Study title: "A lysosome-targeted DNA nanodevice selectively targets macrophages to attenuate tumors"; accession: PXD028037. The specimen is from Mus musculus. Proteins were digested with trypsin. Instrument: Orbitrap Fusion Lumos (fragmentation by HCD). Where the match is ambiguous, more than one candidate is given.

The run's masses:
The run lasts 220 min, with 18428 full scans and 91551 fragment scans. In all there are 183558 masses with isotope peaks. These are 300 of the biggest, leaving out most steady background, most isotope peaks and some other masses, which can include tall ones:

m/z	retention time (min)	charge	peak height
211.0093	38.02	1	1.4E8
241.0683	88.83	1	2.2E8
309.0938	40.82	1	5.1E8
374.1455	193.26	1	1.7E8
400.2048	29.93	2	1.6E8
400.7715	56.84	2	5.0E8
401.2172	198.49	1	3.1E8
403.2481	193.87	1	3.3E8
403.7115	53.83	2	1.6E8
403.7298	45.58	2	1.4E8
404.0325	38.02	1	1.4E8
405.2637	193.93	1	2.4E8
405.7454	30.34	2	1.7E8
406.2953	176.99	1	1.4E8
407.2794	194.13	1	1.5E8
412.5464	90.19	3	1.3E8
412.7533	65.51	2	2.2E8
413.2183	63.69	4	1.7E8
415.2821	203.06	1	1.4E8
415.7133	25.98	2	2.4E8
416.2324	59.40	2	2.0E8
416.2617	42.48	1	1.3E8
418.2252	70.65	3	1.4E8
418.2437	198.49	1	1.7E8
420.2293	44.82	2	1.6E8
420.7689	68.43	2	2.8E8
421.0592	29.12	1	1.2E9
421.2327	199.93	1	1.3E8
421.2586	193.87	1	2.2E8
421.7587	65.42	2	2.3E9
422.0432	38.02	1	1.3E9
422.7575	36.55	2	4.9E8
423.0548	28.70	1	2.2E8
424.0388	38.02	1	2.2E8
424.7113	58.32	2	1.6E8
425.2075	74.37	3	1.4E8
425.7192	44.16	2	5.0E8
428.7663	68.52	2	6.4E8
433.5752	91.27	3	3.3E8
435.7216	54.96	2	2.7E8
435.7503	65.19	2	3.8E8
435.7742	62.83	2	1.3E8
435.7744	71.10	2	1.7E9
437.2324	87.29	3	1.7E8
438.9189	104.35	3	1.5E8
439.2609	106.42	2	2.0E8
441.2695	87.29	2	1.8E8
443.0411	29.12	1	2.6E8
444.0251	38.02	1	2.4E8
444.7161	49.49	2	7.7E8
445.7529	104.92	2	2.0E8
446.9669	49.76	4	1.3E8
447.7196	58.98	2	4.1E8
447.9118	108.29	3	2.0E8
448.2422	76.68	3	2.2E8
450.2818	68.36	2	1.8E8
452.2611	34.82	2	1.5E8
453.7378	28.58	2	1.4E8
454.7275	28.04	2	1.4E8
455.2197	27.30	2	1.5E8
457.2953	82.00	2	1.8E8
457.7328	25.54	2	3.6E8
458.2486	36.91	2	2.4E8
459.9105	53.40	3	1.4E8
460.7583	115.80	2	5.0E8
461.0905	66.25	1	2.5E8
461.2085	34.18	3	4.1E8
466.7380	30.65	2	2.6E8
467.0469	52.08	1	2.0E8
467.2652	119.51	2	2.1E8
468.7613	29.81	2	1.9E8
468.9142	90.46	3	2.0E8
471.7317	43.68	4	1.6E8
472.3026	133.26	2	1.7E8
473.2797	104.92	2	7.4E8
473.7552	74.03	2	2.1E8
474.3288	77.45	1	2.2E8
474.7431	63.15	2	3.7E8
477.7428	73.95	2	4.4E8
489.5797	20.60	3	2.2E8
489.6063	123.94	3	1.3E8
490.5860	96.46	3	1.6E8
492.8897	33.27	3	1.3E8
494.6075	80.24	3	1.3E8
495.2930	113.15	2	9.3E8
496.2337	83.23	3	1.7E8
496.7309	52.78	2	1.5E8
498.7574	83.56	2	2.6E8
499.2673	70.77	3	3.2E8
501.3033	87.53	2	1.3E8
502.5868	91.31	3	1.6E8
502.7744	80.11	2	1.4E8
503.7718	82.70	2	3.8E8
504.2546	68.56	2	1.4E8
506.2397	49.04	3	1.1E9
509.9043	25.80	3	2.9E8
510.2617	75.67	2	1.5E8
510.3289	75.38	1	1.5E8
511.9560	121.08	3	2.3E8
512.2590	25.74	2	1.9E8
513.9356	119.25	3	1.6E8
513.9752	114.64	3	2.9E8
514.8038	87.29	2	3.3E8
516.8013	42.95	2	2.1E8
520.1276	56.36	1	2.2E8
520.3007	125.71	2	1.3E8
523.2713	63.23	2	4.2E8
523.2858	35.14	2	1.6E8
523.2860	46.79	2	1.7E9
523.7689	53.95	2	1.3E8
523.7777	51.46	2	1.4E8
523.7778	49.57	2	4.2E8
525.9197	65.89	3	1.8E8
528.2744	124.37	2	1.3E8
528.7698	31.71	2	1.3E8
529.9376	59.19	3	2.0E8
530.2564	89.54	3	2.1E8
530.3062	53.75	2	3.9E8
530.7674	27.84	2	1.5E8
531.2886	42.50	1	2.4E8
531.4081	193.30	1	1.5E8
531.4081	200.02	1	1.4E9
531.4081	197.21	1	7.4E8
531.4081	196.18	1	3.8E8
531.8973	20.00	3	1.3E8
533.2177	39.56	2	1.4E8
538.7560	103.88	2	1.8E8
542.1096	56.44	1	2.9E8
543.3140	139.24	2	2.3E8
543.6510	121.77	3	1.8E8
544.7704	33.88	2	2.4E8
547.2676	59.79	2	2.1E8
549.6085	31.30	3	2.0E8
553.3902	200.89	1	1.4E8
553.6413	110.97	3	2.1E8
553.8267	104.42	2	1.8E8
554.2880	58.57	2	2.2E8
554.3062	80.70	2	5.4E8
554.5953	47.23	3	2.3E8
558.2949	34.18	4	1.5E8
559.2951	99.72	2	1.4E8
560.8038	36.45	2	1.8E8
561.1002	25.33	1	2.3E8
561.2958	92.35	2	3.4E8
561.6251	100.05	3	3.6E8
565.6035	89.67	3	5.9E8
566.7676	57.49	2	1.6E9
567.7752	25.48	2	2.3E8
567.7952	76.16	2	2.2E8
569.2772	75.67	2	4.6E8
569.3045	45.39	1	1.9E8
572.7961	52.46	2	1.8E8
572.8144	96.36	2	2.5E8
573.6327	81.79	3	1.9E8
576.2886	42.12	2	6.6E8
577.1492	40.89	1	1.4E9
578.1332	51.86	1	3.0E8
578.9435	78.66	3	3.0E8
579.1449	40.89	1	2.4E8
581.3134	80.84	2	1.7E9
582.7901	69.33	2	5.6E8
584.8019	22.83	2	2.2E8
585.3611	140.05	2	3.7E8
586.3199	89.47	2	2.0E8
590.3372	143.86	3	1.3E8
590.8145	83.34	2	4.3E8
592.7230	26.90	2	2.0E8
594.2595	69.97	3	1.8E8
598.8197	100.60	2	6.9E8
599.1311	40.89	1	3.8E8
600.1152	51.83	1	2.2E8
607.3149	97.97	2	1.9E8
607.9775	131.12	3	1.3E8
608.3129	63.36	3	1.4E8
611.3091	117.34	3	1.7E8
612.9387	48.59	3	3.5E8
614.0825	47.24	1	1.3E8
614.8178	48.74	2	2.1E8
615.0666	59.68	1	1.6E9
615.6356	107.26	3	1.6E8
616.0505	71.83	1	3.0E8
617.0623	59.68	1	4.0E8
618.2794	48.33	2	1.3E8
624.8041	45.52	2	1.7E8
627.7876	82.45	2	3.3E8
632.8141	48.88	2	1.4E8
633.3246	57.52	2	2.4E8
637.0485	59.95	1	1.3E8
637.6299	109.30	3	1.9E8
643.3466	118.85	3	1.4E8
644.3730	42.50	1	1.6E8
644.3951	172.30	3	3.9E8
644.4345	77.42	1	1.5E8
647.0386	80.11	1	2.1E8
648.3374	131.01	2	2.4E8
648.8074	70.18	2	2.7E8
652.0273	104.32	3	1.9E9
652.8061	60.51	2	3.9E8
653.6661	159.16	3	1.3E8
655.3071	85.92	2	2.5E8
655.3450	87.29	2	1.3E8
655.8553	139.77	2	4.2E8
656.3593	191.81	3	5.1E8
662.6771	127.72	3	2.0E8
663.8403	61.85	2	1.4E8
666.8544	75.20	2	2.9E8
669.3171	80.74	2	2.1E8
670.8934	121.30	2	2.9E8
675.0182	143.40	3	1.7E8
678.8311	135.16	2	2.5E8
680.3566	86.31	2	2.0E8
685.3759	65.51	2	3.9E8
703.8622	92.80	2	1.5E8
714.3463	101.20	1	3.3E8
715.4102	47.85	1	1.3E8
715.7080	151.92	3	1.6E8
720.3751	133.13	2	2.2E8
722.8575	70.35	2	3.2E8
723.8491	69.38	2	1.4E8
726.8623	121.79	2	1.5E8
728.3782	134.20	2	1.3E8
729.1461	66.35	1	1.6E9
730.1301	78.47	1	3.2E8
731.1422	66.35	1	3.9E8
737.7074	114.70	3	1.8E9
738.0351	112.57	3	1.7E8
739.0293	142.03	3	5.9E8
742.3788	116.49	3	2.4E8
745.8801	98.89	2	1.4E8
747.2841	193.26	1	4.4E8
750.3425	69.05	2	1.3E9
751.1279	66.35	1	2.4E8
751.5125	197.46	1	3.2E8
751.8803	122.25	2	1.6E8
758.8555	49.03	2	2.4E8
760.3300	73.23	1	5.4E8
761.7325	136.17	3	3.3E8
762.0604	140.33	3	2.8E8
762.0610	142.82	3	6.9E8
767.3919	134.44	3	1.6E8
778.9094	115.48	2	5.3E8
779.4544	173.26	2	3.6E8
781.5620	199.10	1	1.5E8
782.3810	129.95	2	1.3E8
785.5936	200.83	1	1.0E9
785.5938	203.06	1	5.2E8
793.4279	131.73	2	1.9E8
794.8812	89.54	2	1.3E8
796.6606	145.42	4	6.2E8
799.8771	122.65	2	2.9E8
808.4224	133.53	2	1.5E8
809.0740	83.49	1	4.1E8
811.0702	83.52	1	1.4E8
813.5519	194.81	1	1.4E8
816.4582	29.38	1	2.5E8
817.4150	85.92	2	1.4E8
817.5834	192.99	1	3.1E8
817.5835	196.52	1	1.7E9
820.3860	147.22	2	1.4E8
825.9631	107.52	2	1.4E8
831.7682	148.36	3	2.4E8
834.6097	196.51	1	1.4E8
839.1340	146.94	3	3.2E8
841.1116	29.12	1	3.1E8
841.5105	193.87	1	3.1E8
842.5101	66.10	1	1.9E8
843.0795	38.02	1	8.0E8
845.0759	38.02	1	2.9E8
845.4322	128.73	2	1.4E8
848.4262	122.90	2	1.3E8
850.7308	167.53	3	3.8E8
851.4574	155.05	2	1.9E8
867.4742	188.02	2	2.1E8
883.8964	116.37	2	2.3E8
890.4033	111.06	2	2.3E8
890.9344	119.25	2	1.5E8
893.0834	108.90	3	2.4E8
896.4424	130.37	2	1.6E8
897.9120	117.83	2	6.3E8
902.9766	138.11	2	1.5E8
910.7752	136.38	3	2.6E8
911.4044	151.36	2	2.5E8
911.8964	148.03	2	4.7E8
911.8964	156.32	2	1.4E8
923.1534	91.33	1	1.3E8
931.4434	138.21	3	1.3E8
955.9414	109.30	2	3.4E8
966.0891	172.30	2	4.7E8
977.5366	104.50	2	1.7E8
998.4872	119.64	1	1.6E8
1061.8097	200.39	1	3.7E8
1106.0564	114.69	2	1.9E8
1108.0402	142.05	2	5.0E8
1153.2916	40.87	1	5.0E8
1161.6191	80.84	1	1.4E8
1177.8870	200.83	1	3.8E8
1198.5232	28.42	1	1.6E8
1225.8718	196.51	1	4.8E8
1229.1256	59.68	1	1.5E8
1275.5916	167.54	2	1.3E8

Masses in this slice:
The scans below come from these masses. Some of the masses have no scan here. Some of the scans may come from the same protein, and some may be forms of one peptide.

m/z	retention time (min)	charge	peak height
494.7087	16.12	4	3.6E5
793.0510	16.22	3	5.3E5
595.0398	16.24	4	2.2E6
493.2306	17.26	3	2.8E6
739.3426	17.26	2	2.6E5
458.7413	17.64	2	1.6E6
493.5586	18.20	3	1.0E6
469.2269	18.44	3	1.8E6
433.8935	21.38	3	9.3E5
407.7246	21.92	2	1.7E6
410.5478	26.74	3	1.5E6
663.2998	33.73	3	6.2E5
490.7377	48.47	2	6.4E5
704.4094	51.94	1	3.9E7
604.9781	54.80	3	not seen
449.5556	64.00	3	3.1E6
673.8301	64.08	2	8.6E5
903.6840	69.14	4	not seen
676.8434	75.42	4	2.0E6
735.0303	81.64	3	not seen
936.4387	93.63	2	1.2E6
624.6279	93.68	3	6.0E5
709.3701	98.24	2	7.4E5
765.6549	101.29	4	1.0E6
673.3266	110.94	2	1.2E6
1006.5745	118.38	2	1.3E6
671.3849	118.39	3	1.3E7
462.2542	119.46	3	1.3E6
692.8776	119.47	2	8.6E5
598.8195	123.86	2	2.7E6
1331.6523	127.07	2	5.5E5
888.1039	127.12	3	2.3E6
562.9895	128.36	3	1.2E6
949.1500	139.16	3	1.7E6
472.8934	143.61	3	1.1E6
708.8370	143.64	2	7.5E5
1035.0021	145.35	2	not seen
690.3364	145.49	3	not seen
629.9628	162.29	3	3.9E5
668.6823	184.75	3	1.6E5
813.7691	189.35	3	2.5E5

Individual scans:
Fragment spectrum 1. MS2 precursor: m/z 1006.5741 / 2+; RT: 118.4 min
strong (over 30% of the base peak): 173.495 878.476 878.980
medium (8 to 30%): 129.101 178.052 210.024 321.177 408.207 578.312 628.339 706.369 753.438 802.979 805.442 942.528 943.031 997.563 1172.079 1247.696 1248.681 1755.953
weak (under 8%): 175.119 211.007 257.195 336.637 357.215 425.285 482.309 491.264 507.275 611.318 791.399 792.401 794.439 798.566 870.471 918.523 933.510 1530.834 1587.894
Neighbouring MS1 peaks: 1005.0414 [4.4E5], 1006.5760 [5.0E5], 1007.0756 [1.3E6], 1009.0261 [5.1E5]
Match: KKPAGPSVSELIVQAVSSSK, probability 0.99
From: Histone H1.1 (H1-1, P43275)
Fragment ions: 129.101: y1-H2O | 257.195: b2 | 321.177: y3 | 408.207: y4 | 425.285: b4 | 482.309: b5 | 491.264: b10++ | 507.275: y5 | 578.312: y6 | 706.369: y7 | 753.438: b15++ | 794.439: y16++ | 802.979: b16++ | 805.442: y8 | 878.476: y18++ | 878.980: y18++ isotope | 918.523: y9 | 933.510: b19++ | 942.528: y19++ | 943.031: y19++ isotope | 997.563: precursor-H2O++ | 1247.696: y12 | 1530.834: y15 | 1587.894: b16-NH3 | 1755.953: y18

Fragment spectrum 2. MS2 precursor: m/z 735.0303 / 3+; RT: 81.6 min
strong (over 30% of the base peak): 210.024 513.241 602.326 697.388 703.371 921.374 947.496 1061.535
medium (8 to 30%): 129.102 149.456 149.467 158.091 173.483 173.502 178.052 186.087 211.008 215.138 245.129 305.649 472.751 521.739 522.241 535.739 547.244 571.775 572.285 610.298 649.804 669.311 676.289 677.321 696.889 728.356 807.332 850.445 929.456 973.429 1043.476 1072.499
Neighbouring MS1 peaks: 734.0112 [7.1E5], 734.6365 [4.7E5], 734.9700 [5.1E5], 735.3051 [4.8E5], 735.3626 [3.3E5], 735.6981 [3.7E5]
Match: NAGDKEISGGNVNPFTPGVSSR, probability 0.90
From: HEAT repeat-containing protein 5B (Heatr5b, Q8C547)
Fragment ions: 158.091: a2 | 186.087: b2 | 245.129: internal PF | 513.241: b11-H2O++ | 522.241: b11++ | 571.775: b12++ | 572.285: y11-NH3++ | 602.326: y6 | 677.321: b14++ | 703.371: y7 | 728.356: b7 | 850.445: y8 | 947.496: y9 | 1043.476: b11 | 1061.535: y10

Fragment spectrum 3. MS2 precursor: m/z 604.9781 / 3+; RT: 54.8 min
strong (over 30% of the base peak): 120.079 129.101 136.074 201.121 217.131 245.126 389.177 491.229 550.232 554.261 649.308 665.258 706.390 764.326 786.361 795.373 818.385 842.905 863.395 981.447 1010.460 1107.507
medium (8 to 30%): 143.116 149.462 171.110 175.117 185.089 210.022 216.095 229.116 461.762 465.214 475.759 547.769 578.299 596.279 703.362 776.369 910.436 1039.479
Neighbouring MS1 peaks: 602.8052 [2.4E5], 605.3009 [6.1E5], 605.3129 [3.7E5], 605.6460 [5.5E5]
Match: KLGAQAHPFVVDC[+57.0215]SQR, probability 0.99
From: Estradiol 17-beta-dehydrogenase 11 (Hsd17b11, Q9EQ06)
Fragment ions: 120.079: imm(F) | 143.116: internal LG-CO | 171.110: internal LG | 175.117: y1 | 216.095: internal SQ | 217.131: internal PF-CO | 245.126: internal PF | 475.759: b9++ | 550.232: y4 | 554.261: y9++ | 665.258: y5 | 706.390: b7 | 764.326: y6 | 786.361: y14++ | 842.905: y15++ | 863.395: y7 | 1010.460: y8 | 1107.507: y9

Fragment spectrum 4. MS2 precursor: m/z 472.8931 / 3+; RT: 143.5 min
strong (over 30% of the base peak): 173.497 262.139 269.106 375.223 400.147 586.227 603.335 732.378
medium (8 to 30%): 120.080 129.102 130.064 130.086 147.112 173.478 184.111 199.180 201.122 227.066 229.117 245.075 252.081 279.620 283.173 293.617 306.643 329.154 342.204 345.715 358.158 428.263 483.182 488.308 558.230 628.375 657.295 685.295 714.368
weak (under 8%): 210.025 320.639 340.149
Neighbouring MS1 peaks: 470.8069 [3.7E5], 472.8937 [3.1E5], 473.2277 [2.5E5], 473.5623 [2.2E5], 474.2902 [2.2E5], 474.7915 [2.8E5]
Match: MHMWVEDLLDK, probability 0.99
From: Prenylcysteine oxidase 1 (Pcyox1, Q9CQF9)
Fragment ions: 129.102: y1-H2O | 130.086: y1-NH3 | 147.112: y1 | 201.122: internal VE-CO | 227.066: internal ED-H2O | 229.117: internal VE | 245.075: internal ED | 262.139: y2 | 269.106: b2 | 293.617: b4++ | 340.149: internal EDL-H2O | 342.204: internal DLL | 358.158: internal EDL | 375.223: y3 | 400.147: b3 | 488.308: y4 | 558.230: a4 | 586.227: b4 | 603.335: y5 | 685.295: b5 | 714.368: y6-H2O | 732.378: y6

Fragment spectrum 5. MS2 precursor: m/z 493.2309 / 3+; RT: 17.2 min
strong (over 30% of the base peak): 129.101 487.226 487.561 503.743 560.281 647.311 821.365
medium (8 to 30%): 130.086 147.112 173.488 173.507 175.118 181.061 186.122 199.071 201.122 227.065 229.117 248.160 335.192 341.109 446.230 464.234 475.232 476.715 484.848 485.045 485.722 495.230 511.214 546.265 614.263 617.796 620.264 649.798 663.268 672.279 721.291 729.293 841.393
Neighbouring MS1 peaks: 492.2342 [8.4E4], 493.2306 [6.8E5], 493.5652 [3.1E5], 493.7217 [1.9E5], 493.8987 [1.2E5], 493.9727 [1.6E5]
Match: QDDLGKGGNEESTK, probability 0.99
From: Superoxide dismutase [Cu-Zn] (Sod1, P08228)
Fragment ions: 129.101: y1-H2O | 130.086: y1-NH3 | 147.112: y1 | 186.122: internal GK | 201.122: internal DL-CO | 227.065: b2-NH3 | 229.117: internal DL | 248.160: y2 | 335.192: y3 | 341.109: b3-H2O | 464.234: y4 | 475.232: y9++ | 487.226: precursor-H2O+++ | 487.561: precursor-H2O+++ isotope | 495.230: y10-NH3++ | 503.743: y10++ | 511.214: b5-H2O | 560.281: y11++ | 617.796: y12++ | 821.365: y8

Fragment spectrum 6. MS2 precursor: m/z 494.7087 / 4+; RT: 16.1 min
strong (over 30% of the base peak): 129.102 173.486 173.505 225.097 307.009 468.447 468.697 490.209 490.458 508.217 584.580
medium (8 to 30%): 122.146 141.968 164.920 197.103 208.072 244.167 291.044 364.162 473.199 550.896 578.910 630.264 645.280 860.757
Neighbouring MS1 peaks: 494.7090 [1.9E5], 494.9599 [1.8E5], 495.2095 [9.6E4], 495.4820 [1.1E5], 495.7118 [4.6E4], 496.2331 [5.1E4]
Match: SHTGDRPYQC[+57.0215]EHSGC[+57.0215]GK, probability 0.90
From: Zinc finger protein 143 (Znf143, O70230)
Fragment ions: 129.102: y1-H2O | 197.103: a2 | 225.097: b2 | 364.162: y3 | 490.209: b12+++ | 490.458: precursor-NH3++++ | 508.217: y5 | 550.896: y14+++ | 584.580: y15+++ | 630.264: y16+++ | 645.280: y6

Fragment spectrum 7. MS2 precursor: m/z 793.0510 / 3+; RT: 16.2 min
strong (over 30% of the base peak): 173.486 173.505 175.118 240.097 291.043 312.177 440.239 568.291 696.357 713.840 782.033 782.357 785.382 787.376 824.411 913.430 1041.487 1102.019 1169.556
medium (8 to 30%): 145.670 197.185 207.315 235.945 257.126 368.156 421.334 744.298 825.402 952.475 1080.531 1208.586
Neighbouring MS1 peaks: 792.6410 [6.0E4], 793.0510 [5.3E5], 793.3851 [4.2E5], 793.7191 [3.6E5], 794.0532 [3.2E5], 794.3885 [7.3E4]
Match: LREEEQQQQQQQQQQQHR, probability 0.99
From: Inner nuclear membrane protein Man1 (Lemd3, Q9WU40)
Fragment ions: 175.118: y1 | 257.126: internal QQ | 312.177: y2 | 440.239: y3 | 568.291: y4 | 696.357: y5 | 785.382: b6 | 787.376: precursor-NH3+++ | 824.411: y6 | 913.430: b7 | 952.475: y7 | 1041.487: b8 | 1080.531: y8 | 1102.019: b17++ | 1169.556: b9 | 1208.586: y9

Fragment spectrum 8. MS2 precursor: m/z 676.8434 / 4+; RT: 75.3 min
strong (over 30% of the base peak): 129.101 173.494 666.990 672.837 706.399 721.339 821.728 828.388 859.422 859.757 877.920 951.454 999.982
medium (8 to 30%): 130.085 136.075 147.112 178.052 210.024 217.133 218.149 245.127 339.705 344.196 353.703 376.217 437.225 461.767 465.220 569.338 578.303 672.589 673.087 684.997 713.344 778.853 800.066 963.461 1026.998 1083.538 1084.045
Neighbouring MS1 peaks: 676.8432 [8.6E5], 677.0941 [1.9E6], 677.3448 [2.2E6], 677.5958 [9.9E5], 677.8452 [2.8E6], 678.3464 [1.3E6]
Match: KLGAQAHPFVVDC[+57.0215]SQREEIYSAAK, probability 0.99
From: Estradiol 17-beta-dehydrogenase 11 (Hsd17b11, Q9EQ06)
Fragment ions: 129.101: y1-H2O | 130.085: y1-NH3 | 136.075: imm(Y) | 147.112: y1 | 217.133: internal PF-CO | 218.149: y2 | 245.127: internal PF | 344.196: internal PFV | 353.703: b7++ | 376.217: y4 | 569.338: b6 | 666.990: y17+++ | 672.589: precursor-NH3++++ | 672.837: precursor-NH3++++ isotope | 673.087: precursor-NH3++++ 2nd isotope | 684.997: b18+++ | 706.399: b7 | 721.339: y12++ | 778.853: y13++ | 821.728: y22+++ | 828.388: y14++ | 859.422: y23+++ | 859.757: y23+++ isotope | 877.920: y15++ | 951.454: y16++ | 999.982: y17++ | 1026.998: b18++ | 1083.538: b19++ | 1084.045: b19++ isotope

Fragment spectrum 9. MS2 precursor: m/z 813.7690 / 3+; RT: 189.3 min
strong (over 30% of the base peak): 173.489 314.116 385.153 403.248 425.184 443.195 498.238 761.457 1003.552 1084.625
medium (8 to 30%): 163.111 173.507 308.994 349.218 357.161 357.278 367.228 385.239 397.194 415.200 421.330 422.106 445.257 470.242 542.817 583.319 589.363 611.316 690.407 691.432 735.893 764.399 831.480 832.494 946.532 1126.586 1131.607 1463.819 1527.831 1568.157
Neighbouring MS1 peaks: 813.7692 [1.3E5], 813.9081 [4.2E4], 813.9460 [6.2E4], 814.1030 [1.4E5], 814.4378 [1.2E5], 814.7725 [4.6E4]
Match: C[+39.9949]LGAIITTVGPELQGNAATISTIR, probability 0.70
From: HEAT repeat-containing protein 5B (Heatr5b, Q8C547), if the peptide is right
Fragment ions: 314.116: b3 | 385.153: b4 | 470.242: a5 | 498.238: b5 | 589.363: y5 | 611.316: b6 | 690.407: y6 | 735.893: y14++ | 761.457: y7 | 764.399: y15++ | 832.494: y8 | 946.532: y9 | 1003.552: y10 | 1131.607: y11 | 1527.831: y15

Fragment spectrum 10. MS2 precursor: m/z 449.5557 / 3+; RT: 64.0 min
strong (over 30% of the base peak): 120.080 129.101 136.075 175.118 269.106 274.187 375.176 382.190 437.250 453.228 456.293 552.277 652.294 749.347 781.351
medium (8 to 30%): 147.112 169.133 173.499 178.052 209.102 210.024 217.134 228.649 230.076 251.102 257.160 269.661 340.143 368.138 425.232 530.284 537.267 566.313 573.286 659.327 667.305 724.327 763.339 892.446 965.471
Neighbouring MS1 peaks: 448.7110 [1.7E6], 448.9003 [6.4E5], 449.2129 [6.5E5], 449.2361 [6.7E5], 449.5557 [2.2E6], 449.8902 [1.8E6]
Match: LMHAIGGDDYVR, probability 0.99
From: Prenylcysteine oxidase 1 (Pcyox1, Q9CQF9)
Fragment ions: 136.075: imm(Y) | 175.118: y1 | 209.102: internal HA | 217.134: a2 | 230.076: internal GGD | 257.160: y2-NH3 | 269.106: internal MH | 274.187: y2 | 340.143: internal MHA | 382.190: b3 | 425.232: a4 | 437.250: y3 | 453.228: b4 | 552.277: y4 | 566.313: b5 | 667.305: y5 | 724.327: y6 | 763.339: y7-H2O | 781.351: y7 | 965.471: y9

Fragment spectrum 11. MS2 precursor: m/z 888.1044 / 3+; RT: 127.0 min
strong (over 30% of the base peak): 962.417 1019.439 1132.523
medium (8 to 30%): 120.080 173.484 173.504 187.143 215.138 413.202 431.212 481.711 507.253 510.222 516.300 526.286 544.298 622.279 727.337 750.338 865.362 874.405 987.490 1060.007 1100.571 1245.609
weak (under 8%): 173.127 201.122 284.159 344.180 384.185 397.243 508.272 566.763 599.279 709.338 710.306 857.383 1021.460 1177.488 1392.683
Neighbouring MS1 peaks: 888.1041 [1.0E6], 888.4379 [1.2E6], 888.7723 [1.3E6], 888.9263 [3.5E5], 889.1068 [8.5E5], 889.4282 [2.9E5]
Match: TLESLPATNSQQFILGPDQDSTGSR, probability 0.99
From: Protein SLC31A2 (Slc31a2, Q9CPU9)
Fragment ions: 120.080: imm(F) | 173.127: internal SL-CO | 187.143: a2 | 201.122: internal SL | 215.138: b2 | 344.180: b3 | 384.185: internal PATN | 413.202: b4-H2O | 431.212: b4 | 481.711: y9++ | 507.253: y5 | 510.222: y10++ | 516.300: a5 | 526.286: b5-H2O | 544.298: b5 | 566.763: y11++ | 599.279: internal PATNSQ | 622.279: y6 | 750.338: y7 | 865.362: y8 | 962.417: y9 | 1019.439: y10 | 1060.007: y20++ | 1132.523: y11 | 1245.609: y12 | 1392.683: y13

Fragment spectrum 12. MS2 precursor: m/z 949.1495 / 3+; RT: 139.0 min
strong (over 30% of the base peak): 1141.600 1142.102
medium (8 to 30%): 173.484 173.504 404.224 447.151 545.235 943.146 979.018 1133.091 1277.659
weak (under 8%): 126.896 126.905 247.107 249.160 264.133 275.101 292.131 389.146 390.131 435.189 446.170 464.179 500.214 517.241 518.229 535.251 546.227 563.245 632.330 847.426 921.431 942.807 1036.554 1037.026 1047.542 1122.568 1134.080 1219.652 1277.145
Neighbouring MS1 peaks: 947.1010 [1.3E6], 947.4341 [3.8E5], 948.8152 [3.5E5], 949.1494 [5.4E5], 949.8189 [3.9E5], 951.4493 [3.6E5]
Match: not identified

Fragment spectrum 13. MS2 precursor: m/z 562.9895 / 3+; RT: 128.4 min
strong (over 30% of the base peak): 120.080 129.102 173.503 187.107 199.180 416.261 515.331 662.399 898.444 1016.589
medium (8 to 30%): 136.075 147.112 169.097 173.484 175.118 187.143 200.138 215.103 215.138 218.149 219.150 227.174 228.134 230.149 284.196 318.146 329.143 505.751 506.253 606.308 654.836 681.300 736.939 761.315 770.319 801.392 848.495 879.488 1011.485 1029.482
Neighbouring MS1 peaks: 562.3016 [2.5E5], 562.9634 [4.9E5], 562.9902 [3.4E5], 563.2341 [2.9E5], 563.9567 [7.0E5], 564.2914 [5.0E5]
Match: DVNITKPASVFVQLR, probability 0.99
From: Nuclear factor NF-kappa-B p105 subunit (Nfkb1, P25799)
Fragment ions: 120.080: imm(F) | 169.097: internal PA | 175.118: y1 | 187.107: a2 | 187.143: internal IT-CO | 200.138: internal NI-CO | 215.103: b2 | 215.138: internal IT | 228.134: internal NI | 230.149: internal TK | 329.143: b3 | 416.261: y3 | 515.331: y4 | 662.399: y5 | 736.939: y13++ | 848.495: y7 | 1016.589: y9

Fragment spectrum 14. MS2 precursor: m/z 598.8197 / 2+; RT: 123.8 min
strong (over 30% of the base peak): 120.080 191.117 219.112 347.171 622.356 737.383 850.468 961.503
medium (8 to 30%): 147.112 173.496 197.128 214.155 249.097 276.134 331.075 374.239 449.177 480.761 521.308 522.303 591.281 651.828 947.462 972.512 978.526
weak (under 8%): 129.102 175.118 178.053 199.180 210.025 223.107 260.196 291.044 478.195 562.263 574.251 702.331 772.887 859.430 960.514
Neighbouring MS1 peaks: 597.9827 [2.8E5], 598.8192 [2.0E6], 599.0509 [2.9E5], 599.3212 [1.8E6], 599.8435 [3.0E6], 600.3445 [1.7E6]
Match: [-17.0265]-QHAEILFLDK, probability 0.90
From: DNA dC->dU-editing enzyme APOBEC-3 (Apobec3, Q99J72)
Fragment ions: 120.080: imm(F) | 129.102: y1-H2O | 147.112: y1 | 249.097: b2 | 449.177: b4 | 562.263: b5

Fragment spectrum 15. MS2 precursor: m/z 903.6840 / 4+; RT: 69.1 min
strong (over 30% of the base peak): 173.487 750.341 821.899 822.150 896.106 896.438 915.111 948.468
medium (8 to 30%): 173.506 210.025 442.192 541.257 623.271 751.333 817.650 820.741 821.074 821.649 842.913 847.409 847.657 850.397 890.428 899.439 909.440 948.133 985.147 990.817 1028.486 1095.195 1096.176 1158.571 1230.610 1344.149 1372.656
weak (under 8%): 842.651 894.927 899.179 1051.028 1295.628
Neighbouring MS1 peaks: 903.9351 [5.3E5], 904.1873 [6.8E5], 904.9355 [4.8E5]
Match: EPTPSEQVGPEGSGSAAGESRPILTEEERQEQTK isolated at M+1, probability 0.60
From: UBX domain-containing protein 1 (Ubxn1, Q922Y1), if the peptide is right
Fragment ions: 442.192: internal PSEQ | 623.271: b6-H2O | 751.333: b7-H2O | 820.741: y23+++ | 821.074: y23+++ isotope | 821.649: y31++++ | 821.899: y31++++ isotope | 822.150: y31++++ 2nd isotope | 850.397: b8-H2O | 896.106: y25+++ | 896.438: y25+++ isotope | 899.179: precursor-NH3++++ | 915.111: y26+++ | 948.133: y27+++ | 948.468: y27+++ isotope | 990.817: y28+++ | 1051.028: y18++ | 1095.195: y31+++ | 1158.571: y21++ | 1230.610: y23++ | 1372.656: y11-H2O

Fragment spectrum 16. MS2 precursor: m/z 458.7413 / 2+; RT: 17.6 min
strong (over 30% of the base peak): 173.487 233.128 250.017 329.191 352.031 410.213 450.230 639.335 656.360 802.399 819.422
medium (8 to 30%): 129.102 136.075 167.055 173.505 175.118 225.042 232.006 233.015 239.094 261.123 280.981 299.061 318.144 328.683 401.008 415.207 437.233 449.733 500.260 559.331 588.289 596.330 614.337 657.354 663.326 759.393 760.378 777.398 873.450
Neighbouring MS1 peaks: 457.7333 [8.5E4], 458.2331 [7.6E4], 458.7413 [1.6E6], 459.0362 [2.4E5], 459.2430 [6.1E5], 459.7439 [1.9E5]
Match: PYGGGRPGR, probability 0.98
From: Small ribosomal subunit protein uS4 (Rps9, Q6ZWN5)
Fragment ions: 136.075: imm(Y) | 175.118: y1 | 233.128: a2 | 261.123: b2 | 318.144: b3 | 328.683: y7++ | 329.191: y3 | 410.213: y8++ | 449.733: precursor-H2O++ | 450.230: precursor-NH3++ | 588.289: b6 | 639.335: y7-NH3 | 656.360: y7 | 802.399: y8-NH3 | 819.422: y8

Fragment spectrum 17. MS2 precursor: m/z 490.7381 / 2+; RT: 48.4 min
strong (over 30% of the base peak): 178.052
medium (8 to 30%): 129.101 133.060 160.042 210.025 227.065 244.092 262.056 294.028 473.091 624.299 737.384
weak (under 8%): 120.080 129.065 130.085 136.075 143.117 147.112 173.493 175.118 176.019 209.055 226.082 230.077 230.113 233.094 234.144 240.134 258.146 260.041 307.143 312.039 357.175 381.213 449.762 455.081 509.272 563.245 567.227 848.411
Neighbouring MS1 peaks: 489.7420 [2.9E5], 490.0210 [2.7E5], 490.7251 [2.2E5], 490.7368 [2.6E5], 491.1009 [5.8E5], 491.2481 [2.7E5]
Match: DQIDQFSK, probability 0.99
From: Ras-related protein Rab (Rab29, E9QLQ7)
Fragment ions: 120.080: imm(F) | 129.101: y1-H2O | 130.085: y1-NH3 | 147.112: y1 | 226.082: b2-H2O | 227.065: b2-NH3 | 234.144: y2 | 244.092: b2 | 357.175: b3 | 381.213: y3 | 509.272: y4 | 624.299: y5 | 737.384: y6 | 848.411: y7-NH3

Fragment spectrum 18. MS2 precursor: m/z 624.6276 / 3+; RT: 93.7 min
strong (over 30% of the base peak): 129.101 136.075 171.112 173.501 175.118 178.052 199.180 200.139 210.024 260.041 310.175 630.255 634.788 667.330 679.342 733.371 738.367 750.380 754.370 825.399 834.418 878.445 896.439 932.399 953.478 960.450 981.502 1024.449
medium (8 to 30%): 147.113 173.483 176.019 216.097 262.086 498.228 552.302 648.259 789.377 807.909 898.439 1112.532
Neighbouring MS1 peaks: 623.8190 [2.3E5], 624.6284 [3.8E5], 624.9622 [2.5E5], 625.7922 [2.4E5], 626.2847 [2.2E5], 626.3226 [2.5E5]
Match: TC[+57.0215]SPTTLSQASADLEYK, probability 0.99
From: E3 ubiquitin/ISG15 ligase TRIM25 (Trim25, Q61510)
Fragment ions: 129.101: y1-H2O | 136.075: imm(Y) | 147.113: y1 | 262.086: b2 | 310.175: y2 | 552.302: y4 | 630.255: b6-H2O | 667.330: y5 | 738.367: y6 | 825.399: y7 | 896.439: y8

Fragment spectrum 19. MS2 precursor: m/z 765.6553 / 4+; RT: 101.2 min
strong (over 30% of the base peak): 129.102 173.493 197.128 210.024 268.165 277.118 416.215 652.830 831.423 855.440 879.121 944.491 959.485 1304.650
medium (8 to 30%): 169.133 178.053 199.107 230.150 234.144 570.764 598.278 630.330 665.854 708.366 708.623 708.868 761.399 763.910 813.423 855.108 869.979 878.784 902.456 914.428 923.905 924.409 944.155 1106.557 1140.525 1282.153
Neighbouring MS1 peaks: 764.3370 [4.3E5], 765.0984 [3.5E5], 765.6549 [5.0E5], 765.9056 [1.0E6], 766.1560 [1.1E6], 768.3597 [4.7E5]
Match: KTPVAPGPPSHFSPNKLPTFGAPGQSLDSK, probability 0.90
From: E3 ubiquitin/ISG15 ligase TRIM25 (Trim25, Q61510)
Fragment ions: 129.102: y1-H2O | 169.133: internal PV-CO | 197.128: internal PV | 199.107: internal TP | 230.150: b2 | 234.144: y2 | 268.165: internal PVA | 416.215: y8++ | 652.830: y13++ | 708.366: y28++++ | 708.623: y28++++ isotope | 708.868: y28++++ 2nd isotope | 761.399: precursor-NH3++++ | 813.423: y8-H2O | 831.423: y8 | 855.108: y25+++ | 855.440: y25+++ isotope | 869.979: b17-NH3++ | 878.784: y26+++ | 879.121: y26+++ isotope | 902.456: y9 | 944.155: y28+++ | 944.491: y28+++ isotope | 959.485: y10 | 1106.557: y11 | 1282.153: y25++ | 1304.650: y13

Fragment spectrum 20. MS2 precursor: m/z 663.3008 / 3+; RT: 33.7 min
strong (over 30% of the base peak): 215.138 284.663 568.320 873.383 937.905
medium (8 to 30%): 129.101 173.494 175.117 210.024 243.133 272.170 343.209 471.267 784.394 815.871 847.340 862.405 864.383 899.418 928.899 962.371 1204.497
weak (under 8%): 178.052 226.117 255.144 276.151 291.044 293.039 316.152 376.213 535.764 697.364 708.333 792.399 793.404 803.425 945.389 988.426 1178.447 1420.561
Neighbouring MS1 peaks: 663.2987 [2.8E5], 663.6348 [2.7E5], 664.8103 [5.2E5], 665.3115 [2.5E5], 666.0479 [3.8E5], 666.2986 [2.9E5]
Match: LEDSEREETDSEPQAPR, probability 0.99
From: Battenin (Cln3, Q61124)
Fragment ions: 175.117: y1 | 215.138: a2 | 226.117: internal PQ | 243.133: b2 | 255.144: y2-NH3 | 272.170: y2 | 276.151: y5-NH3++ | 284.663: y5++ | 343.209: y3 | 471.267: y4 | 568.320: y5 | 697.364: y6 | 784.394: y7 | 815.871: y14++ | 864.383: y15-H2O++ | 873.383: y15++ | 899.418: y8 | 928.899: y16-H2O++ | 937.905: y16++ | 988.426: b8 | 1204.497: b10 | 1420.561: b12

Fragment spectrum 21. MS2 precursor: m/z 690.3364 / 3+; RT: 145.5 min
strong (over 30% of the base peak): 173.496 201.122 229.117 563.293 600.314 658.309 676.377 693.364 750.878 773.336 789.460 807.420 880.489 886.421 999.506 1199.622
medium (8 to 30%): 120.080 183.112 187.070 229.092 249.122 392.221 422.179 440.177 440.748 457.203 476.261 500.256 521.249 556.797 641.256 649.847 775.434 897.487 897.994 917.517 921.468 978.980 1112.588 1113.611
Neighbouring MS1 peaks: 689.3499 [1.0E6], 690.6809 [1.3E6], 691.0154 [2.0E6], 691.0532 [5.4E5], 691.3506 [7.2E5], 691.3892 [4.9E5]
Match: GEEPGQDQDPVQLLSGFPR, probability 0.90
From: UBX domain-containing protein 1 (Ubxn1, Q922Y1)
Fragment ions: 120.080: imm(F) | 187.070: b2 | 476.261: y4 | 563.293: y5 | 676.377: y6 | 789.460: y7 | 917.517: y8
Likely also present: LDNNLDSVSLLIDHVC[+57.0215]SR (3+, m/z 690.68): 229.117: b2 | 422.179: y3 | 457.203: b4 | 521.249: y4 | 658.309: y5 | 773.336: y6 | 886.421: y7 | 999.506: y8 | 1112.588: y9 | 1199.622: y10

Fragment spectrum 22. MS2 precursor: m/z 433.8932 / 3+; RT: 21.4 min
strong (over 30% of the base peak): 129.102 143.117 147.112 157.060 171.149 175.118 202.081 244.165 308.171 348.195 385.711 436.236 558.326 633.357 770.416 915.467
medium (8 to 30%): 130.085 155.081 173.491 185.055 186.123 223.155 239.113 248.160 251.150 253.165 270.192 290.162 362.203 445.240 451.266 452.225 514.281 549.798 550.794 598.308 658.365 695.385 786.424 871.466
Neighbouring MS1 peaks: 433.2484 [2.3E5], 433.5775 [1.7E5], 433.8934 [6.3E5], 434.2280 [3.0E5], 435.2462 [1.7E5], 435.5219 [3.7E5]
Match: SNAGVTHGTINTK, probability 0.99
From: Nuclear factor NF-kappa-B p105 subunit (Nfkb1, P25799)
Fragment ions: 129.102: y1-H2O | 130.085: y1-NH3 | 147.112: y1 | 185.055: b2-NH3 | 202.081: b2 | 239.113: internal TH | 248.160: y2 | 362.203: y3 | 385.711: y7++ | 436.236: y8++ | 514.281: y10++ | 549.798: y11++ | 558.326: y5-H2O | 598.308: y12-NH3++ | 633.357: y6 | 770.416: y7 | 871.466: y8

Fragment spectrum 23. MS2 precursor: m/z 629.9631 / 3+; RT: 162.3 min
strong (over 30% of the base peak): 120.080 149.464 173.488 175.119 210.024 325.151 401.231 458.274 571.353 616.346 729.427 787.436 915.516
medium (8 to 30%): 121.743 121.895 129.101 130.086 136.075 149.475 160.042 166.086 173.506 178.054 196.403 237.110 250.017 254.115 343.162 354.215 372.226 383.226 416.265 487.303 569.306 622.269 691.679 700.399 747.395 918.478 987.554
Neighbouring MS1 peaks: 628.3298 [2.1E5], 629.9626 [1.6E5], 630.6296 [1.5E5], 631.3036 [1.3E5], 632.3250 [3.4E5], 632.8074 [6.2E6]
Match: SC[+57.0215]QFVSNFMSELSPVR, probability 0.90
From: Mini-chromosome maintenance complex-binding protein (Mcmbp, Q8R3C0)
Fragment ions: 120.080: imm(F) | 175.119: y1 | 354.215: y3-NH3 | 458.274: y4 | 571.353: y5 | 622.269: b5 | 700.399: y6 | 787.436: y7 | 918.478: y8

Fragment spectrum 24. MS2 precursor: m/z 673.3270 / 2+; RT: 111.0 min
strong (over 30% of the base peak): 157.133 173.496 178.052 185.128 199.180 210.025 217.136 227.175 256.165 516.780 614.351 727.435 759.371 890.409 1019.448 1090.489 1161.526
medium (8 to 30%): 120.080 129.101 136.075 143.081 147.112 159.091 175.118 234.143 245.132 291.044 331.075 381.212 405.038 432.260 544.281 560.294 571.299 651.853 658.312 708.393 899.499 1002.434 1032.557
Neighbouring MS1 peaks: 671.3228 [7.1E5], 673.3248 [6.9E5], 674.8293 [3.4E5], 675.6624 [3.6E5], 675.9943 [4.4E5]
Match: ALAAEMTNYFSK, probability 0.99
From: Activating signal cointegrator 1 complex subunit 3 (Ascc3, E9PZJ8)
Fragment ions: 120.080: imm(F) | 129.101: y1-H2O | 136.075: imm(Y) | 143.081: internal AA | 147.112: y1 | 157.133: a2 | 185.128: b2 | 234.143: y2 | 256.165: b3 | 381.212: y3 | 544.281: y4 | 658.312: y5 | 759.371: y6 | 890.409: y7 | 1002.434: y8-NH3 | 1019.448: y8 | 1090.489: y9 | 1161.526: y10

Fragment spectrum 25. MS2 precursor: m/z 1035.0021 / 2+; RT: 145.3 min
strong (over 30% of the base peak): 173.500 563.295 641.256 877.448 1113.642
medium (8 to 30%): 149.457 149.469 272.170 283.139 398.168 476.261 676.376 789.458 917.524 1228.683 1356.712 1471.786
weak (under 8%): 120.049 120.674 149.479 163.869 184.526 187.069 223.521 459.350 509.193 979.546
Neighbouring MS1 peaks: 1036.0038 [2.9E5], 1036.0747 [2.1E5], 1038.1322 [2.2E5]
Same neutral mass as scan 21, in a different charge state and at about the same time. The peaks in common include that scan's b2, y4, y5, y6, y7 and y8.
Match: GEEPGQDQDPVQLLSGFPR, probability 0.99
From: UBX domain-containing protein 1 (Ubxn1, Q922Y1)
Fragment ions: 187.069: b2 | 272.170: y2 | 283.139: internal PGQ | 398.168: internal PGQD | 476.261: y4 | 563.295: y5 | 641.256: internal PGQDQD | 676.376: y6 | 789.458: y7 | 877.448: y16++ | 917.524: y8 | 1113.642: y10 | 1228.683: y11 | 1356.712: y12

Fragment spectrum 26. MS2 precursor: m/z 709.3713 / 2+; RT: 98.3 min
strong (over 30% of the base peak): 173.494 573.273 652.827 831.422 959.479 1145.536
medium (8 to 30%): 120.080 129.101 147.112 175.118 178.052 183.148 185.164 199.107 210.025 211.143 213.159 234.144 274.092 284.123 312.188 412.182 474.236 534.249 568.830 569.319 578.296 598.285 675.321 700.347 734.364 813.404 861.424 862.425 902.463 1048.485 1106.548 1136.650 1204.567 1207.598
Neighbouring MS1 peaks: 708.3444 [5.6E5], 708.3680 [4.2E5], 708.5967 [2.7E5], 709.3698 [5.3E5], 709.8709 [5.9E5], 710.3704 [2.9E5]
Compared with scan 19, the neutral mass is about 1641.86 Da lighter. The peaks in common include scan 19's y2, y8, y9, y10, y11 and y13++.
Match: LPTFGAPGQSLDSK, probability 0.99
From: E3 ubiquitin/ISG15 ligase TRIM25 (Trim25, Q61510)
Fragment ions: 120.080: imm(F) | 129.101: y1-H2O | 147.112: y1 | 183.148: a2 | 199.107: internal PT | 211.143: b2 | 234.144: y2 | 312.188: b3 | 474.236: internal PTFGA | 569.319: b6-H2O | 598.285: internal PGQSLD | 652.827: y13++ | 734.364: y7 | 813.404: y8-H2O | 831.422: y8 | 902.463: y9 | 959.479: y10 | 1106.548: y11 | 1207.598: y12

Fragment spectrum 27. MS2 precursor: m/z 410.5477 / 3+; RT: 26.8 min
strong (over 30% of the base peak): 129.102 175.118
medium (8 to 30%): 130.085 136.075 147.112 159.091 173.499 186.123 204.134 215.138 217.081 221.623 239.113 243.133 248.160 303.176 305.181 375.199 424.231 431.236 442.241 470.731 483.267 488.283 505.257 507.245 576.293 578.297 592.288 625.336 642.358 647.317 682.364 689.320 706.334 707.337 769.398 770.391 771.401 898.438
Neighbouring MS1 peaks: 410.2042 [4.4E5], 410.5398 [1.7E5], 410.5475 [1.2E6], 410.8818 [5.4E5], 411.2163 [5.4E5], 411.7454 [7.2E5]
Match: SGKWESLHTGK, probability 0.99
From: Thyroid hormone receptor-associated protein 3 (Thrap3, Q569Z6)
Fragment ions: 129.102: y1-H2O | 130.085: y1-NH3 | 147.112: y1 | 159.091: imm(W) | 186.123: y2-H2O | 204.134: y2 | 221.623: y4++ | 305.181: y3 | 424.231: y4-H2O | 442.241: y4 | 470.731: y8-NH3++ | 625.336: y6-NH3 | 642.358: y6 | 770.391: b7-H2O | 771.401: y7

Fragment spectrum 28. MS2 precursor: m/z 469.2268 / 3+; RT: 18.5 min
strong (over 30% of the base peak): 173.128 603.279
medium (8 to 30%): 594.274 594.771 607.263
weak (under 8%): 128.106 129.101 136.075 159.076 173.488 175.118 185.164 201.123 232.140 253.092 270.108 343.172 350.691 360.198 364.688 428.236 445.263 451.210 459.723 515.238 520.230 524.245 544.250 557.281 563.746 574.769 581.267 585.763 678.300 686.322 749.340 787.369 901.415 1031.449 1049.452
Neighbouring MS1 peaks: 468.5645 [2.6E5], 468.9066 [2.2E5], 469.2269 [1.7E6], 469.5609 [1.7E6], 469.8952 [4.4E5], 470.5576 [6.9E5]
Match: YKHDLAASC[+57.0215]QGR, probability 0.99
From: Dermatan-sulfate epimerase (Dse, Q8BLI4)
Fragment ions: 136.075: imm(Y) | 175.118: y1 | 232.140: y2 | 343.172: y3-NH3 | 360.198: y3 | 364.688: b6++ | 520.230: y4 | 544.250: b4 | 607.263: y5 | 678.300: y6 | 749.340: y7

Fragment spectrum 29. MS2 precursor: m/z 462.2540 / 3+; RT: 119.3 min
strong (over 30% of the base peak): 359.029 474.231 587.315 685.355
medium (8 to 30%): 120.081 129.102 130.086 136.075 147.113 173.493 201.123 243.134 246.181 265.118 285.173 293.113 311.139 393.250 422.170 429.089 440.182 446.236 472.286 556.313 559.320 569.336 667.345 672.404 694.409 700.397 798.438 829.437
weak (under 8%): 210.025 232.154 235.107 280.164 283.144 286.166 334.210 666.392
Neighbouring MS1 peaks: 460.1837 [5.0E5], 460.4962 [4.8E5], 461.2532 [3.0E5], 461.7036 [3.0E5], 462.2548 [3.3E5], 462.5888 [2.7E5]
Match: SRTELLEYFVK, probability 0.99
From: E3 ubiquitin/ISG15 ligase TRIM25 (Trim25, Q61510)
Fragment ions: 120.081: imm(F) | 129.102: y1-H2O | 130.086: y1-NH3 | 136.075: imm(Y) | 147.113: y1 | 243.134: internal EL | 246.181: y2 | 265.118: internal EY-CO | 283.144: internal YF-CO | 293.113: internal EY | 311.139: internal YF | 393.250: y3 | 422.170: internal EYF-H2O | 440.182: internal EYF | 446.236: a4 | 474.231: b4 | 556.313: y4 | 559.320: a5 | 587.315: b5 | 667.345: y5-H2O | 672.404: a6 | 685.355: y5 | 700.397: b6 | 798.438: y6 | 829.437: b7

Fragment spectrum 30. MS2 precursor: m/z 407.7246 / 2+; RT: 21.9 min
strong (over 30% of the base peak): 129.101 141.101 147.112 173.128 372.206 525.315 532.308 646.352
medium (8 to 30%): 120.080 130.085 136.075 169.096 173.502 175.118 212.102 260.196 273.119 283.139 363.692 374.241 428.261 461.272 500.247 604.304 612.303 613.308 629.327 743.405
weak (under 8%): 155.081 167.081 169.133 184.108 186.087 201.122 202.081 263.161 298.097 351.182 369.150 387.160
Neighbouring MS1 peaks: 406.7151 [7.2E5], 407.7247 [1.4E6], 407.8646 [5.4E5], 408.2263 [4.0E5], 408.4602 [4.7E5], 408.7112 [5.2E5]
Match: APNASNLK, probability 0.99
From: Nuclear factor NF-kappa-B p105 subunit (Nfkb1, P25799)
Fragment ions: 129.101: y1-H2O | 130.085: y1-NH3 | 141.101: a2 | 147.112: y1 | 169.096: b2 | 184.108: internal PN-CO | 186.087: internal NA | 202.081: internal SN | 212.102: internal PN | 260.196: y2 | 273.119: internal NAS | 283.139: b3 | 363.692: y7-NH3++ | 372.206: y7++ | 374.241: y3 | 387.160: internal NASN | 461.272: y4 | 532.308: y5 | 629.327: y6-NH3 | 646.352: y6 | 743.405: y7

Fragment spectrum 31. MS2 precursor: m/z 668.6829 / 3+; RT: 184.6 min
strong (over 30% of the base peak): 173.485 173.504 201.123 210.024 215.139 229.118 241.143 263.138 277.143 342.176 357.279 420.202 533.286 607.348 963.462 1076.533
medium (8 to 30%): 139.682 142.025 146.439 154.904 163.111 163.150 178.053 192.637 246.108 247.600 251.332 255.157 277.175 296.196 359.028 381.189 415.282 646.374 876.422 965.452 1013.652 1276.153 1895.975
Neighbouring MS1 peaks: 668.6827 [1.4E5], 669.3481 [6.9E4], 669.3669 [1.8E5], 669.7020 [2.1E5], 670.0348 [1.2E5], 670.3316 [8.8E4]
Match: DLLEVTSGLISDDIINMR, probability 0.90
From: Nuclear factor NF-kappa-B p105 subunit (Nfkb1, P25799)
Fragment ions: 201.123: a2 | 229.118: b2 | 246.108: internal TSG | 420.202: y3 | 533.286: y4 | 646.374: y5 | 876.422: y7 | 963.462: y8 | 1076.533: y9

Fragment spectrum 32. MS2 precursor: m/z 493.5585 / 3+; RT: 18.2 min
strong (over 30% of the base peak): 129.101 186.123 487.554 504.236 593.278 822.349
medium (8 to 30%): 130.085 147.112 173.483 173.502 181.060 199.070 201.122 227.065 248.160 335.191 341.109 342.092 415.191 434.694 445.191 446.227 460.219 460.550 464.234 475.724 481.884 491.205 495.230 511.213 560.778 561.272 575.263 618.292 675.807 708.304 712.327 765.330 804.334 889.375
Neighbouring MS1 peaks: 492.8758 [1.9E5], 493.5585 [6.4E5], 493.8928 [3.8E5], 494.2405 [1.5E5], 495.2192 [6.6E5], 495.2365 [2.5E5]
Relative to scan 5, this peptide measures about 0.98 Da heavier. Recurring here: scan 5's y1, y2, y3 and y4. Moved by the same mass, divided by the ion's charge: scan 5's y8 to 822.349, y9++ to 475.724, y10++ to 504.236, y11++ to 560.778, y12++ to 618.292.
Match: QDDLGKGGN[+0.9840]EESTK, probability 0.99
From: Superoxide dismutase [Cu-Zn] (Sod1, P08228)
Fragment ions: 129.101: y1-H2O | 130.085: y1-NH3 | 147.112: y1 | 186.123: internal GK | 227.065: b2-NH3 | 248.160: y2 | 335.191: y3 | 341.109: b3-H2O | 342.092: b3-NH3 | 434.694: b9-H2O++ | 446.227: y4-H2O | 464.234: y4 | 475.724: y9++ | 487.554: precursor-H2O+++ | 495.230: y10-H2O++ | 504.236: y10++ | 511.213: b5-H2O | 560.778: y11++ | 575.263: y5-H2O | 593.278: y5 | 618.292: y12++ | 675.807: y13++ | 708.304: y6 | 765.330: y7 | 804.334: y8-H2O | 822.349: y8

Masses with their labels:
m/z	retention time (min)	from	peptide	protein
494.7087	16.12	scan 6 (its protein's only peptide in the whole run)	SHTGDRPYQC[+57.0215]EHSGC[+57.0215]GK	Znf143 (rests on one peptide)
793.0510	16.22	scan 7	LREEEQQQQQQQQQQQHR	Lemd3
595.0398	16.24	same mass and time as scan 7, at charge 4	LREEEQQQQQQQQQQQHR	Lemd3
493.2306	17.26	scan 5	QDDLGKGGNEESTK	Sod1
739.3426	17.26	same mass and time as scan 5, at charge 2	QDDLGKGGNEESTK	Sod1
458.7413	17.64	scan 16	PYGGGRPGR	Rps9
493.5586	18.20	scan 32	QDDLGKGGN[+0.9840]EESTK	Sod1
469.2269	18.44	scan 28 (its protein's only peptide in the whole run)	YKHDLAASC[+57.0215]QGR	Dse (rests on one peptide)
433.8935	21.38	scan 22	SNAGVTHGTINTK	Nfkb1
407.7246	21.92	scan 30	APNASNLK	Nfkb1
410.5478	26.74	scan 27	SGKWESLHTGK	Thrap3
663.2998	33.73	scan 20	LEDSEREETDSEPQAPR	Cln3
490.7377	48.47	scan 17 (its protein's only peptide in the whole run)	DQIDQFSK	Rab29 (rests on one peptide)
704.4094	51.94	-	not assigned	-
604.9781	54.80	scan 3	KLGAQAHPFVVDC[+57.0215]SQR	Hsd17b11
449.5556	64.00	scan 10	LMHAIGGDDYVR	Pcyox1
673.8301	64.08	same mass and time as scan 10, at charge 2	LMHAIGGDDYVR	Pcyox1
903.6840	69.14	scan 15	EPTPSEQVGPEGSGSAAGESRPILTEEERQEQTK isolated at M+1 (uncertain)	Ubxn1, if the peptide is right
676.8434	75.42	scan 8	KLGAQAHPFVVDC[+57.0215]SQREEIYSAAK	Hsd17b11
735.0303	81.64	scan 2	NAGDKEISGGNVNPFTPGVSSR	Heatr5b
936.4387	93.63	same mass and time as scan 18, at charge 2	TC[+57.0215]SPTTLSQASADLEYK	Trim25
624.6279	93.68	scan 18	TC[+57.0215]SPTTLSQASADLEYK	Trim25
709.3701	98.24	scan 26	LPTFGAPGQSLDSK	Trim25
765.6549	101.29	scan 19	KTPVAPGPPSHFSPNKLPTFGAPGQSLDSK	Trim25
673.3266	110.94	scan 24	ALAAEMTNYFSK	Ascc3
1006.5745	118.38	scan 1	KKPAGPSVSELIVQAVSSSK	H1-1
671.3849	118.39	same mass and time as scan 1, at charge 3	KKPAGPSVSELIVQAVSSSK	H1-1
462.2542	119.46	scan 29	SRTELLEYFVK	Trim25
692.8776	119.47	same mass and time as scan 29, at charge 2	SRTELLEYFVK	Trim25
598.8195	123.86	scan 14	[-17.0265]-QHAEILFLDK	Apobec3
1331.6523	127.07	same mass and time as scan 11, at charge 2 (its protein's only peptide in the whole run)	TLESLPATNSQQFILGPDQDSTGSR	Slc31a2 (rests on one peptide)
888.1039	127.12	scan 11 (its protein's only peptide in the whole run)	TLESLPATNSQQFILGPDQDSTGSR	Slc31a2 (rests on one peptide)
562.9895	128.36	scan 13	DVNITKPASVFVQLR	Nfkb1
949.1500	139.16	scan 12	not assigned	-
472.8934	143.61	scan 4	MHMWVEDLLDK	Pcyox1
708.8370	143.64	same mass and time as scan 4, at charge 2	MHMWVEDLLDK	Pcyox1
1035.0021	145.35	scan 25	GEEPGQDQDPVQLLSGFPR	Ubxn1
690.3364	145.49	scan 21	GEEPGQDQDPVQLLSGFPR	Ubxn1
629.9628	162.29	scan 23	SC[+57.0215]QFVSNFMSELSPVR	Mcmbp
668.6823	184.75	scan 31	DLLEVTSGLISDDIINMR	Nfkb1
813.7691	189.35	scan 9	C[+39.9949]LGAIITTVGPELQGNAATISTIR (uncertain)	Heatr5b, if the peptide is right

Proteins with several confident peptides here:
- Scans 3 and 8: 2 peptides of Estradiol 17-beta-dehydrogenase 11 (Hsd17b11, Q9EQ06). These scans cover residues 82-105 of its 298 residues.
- Scans 4 and 10: 2 peptides of Prenylcysteine oxidase 1 (Pcyox1, Q9CQF9). These scans cover residues 152-162 and 182-193 of its 505 residues.
- Scans 13, 22, 30 and 31: 4 peptides of Nuclear factor NF-kappa-B p105 subunit (Nfkb1, P25799). These scans cover residues 242-249, 318-332, 424-436 and 557-574 of its 971 residues.
- Scans 18, 19, 26 and 29: 4 peptides of E3 ubiquitin/ISG15 ligase TRIM25 (Trim25, Q61510). These scans cover residues 184-200, 392-421 and 453-463 of its 634 residues.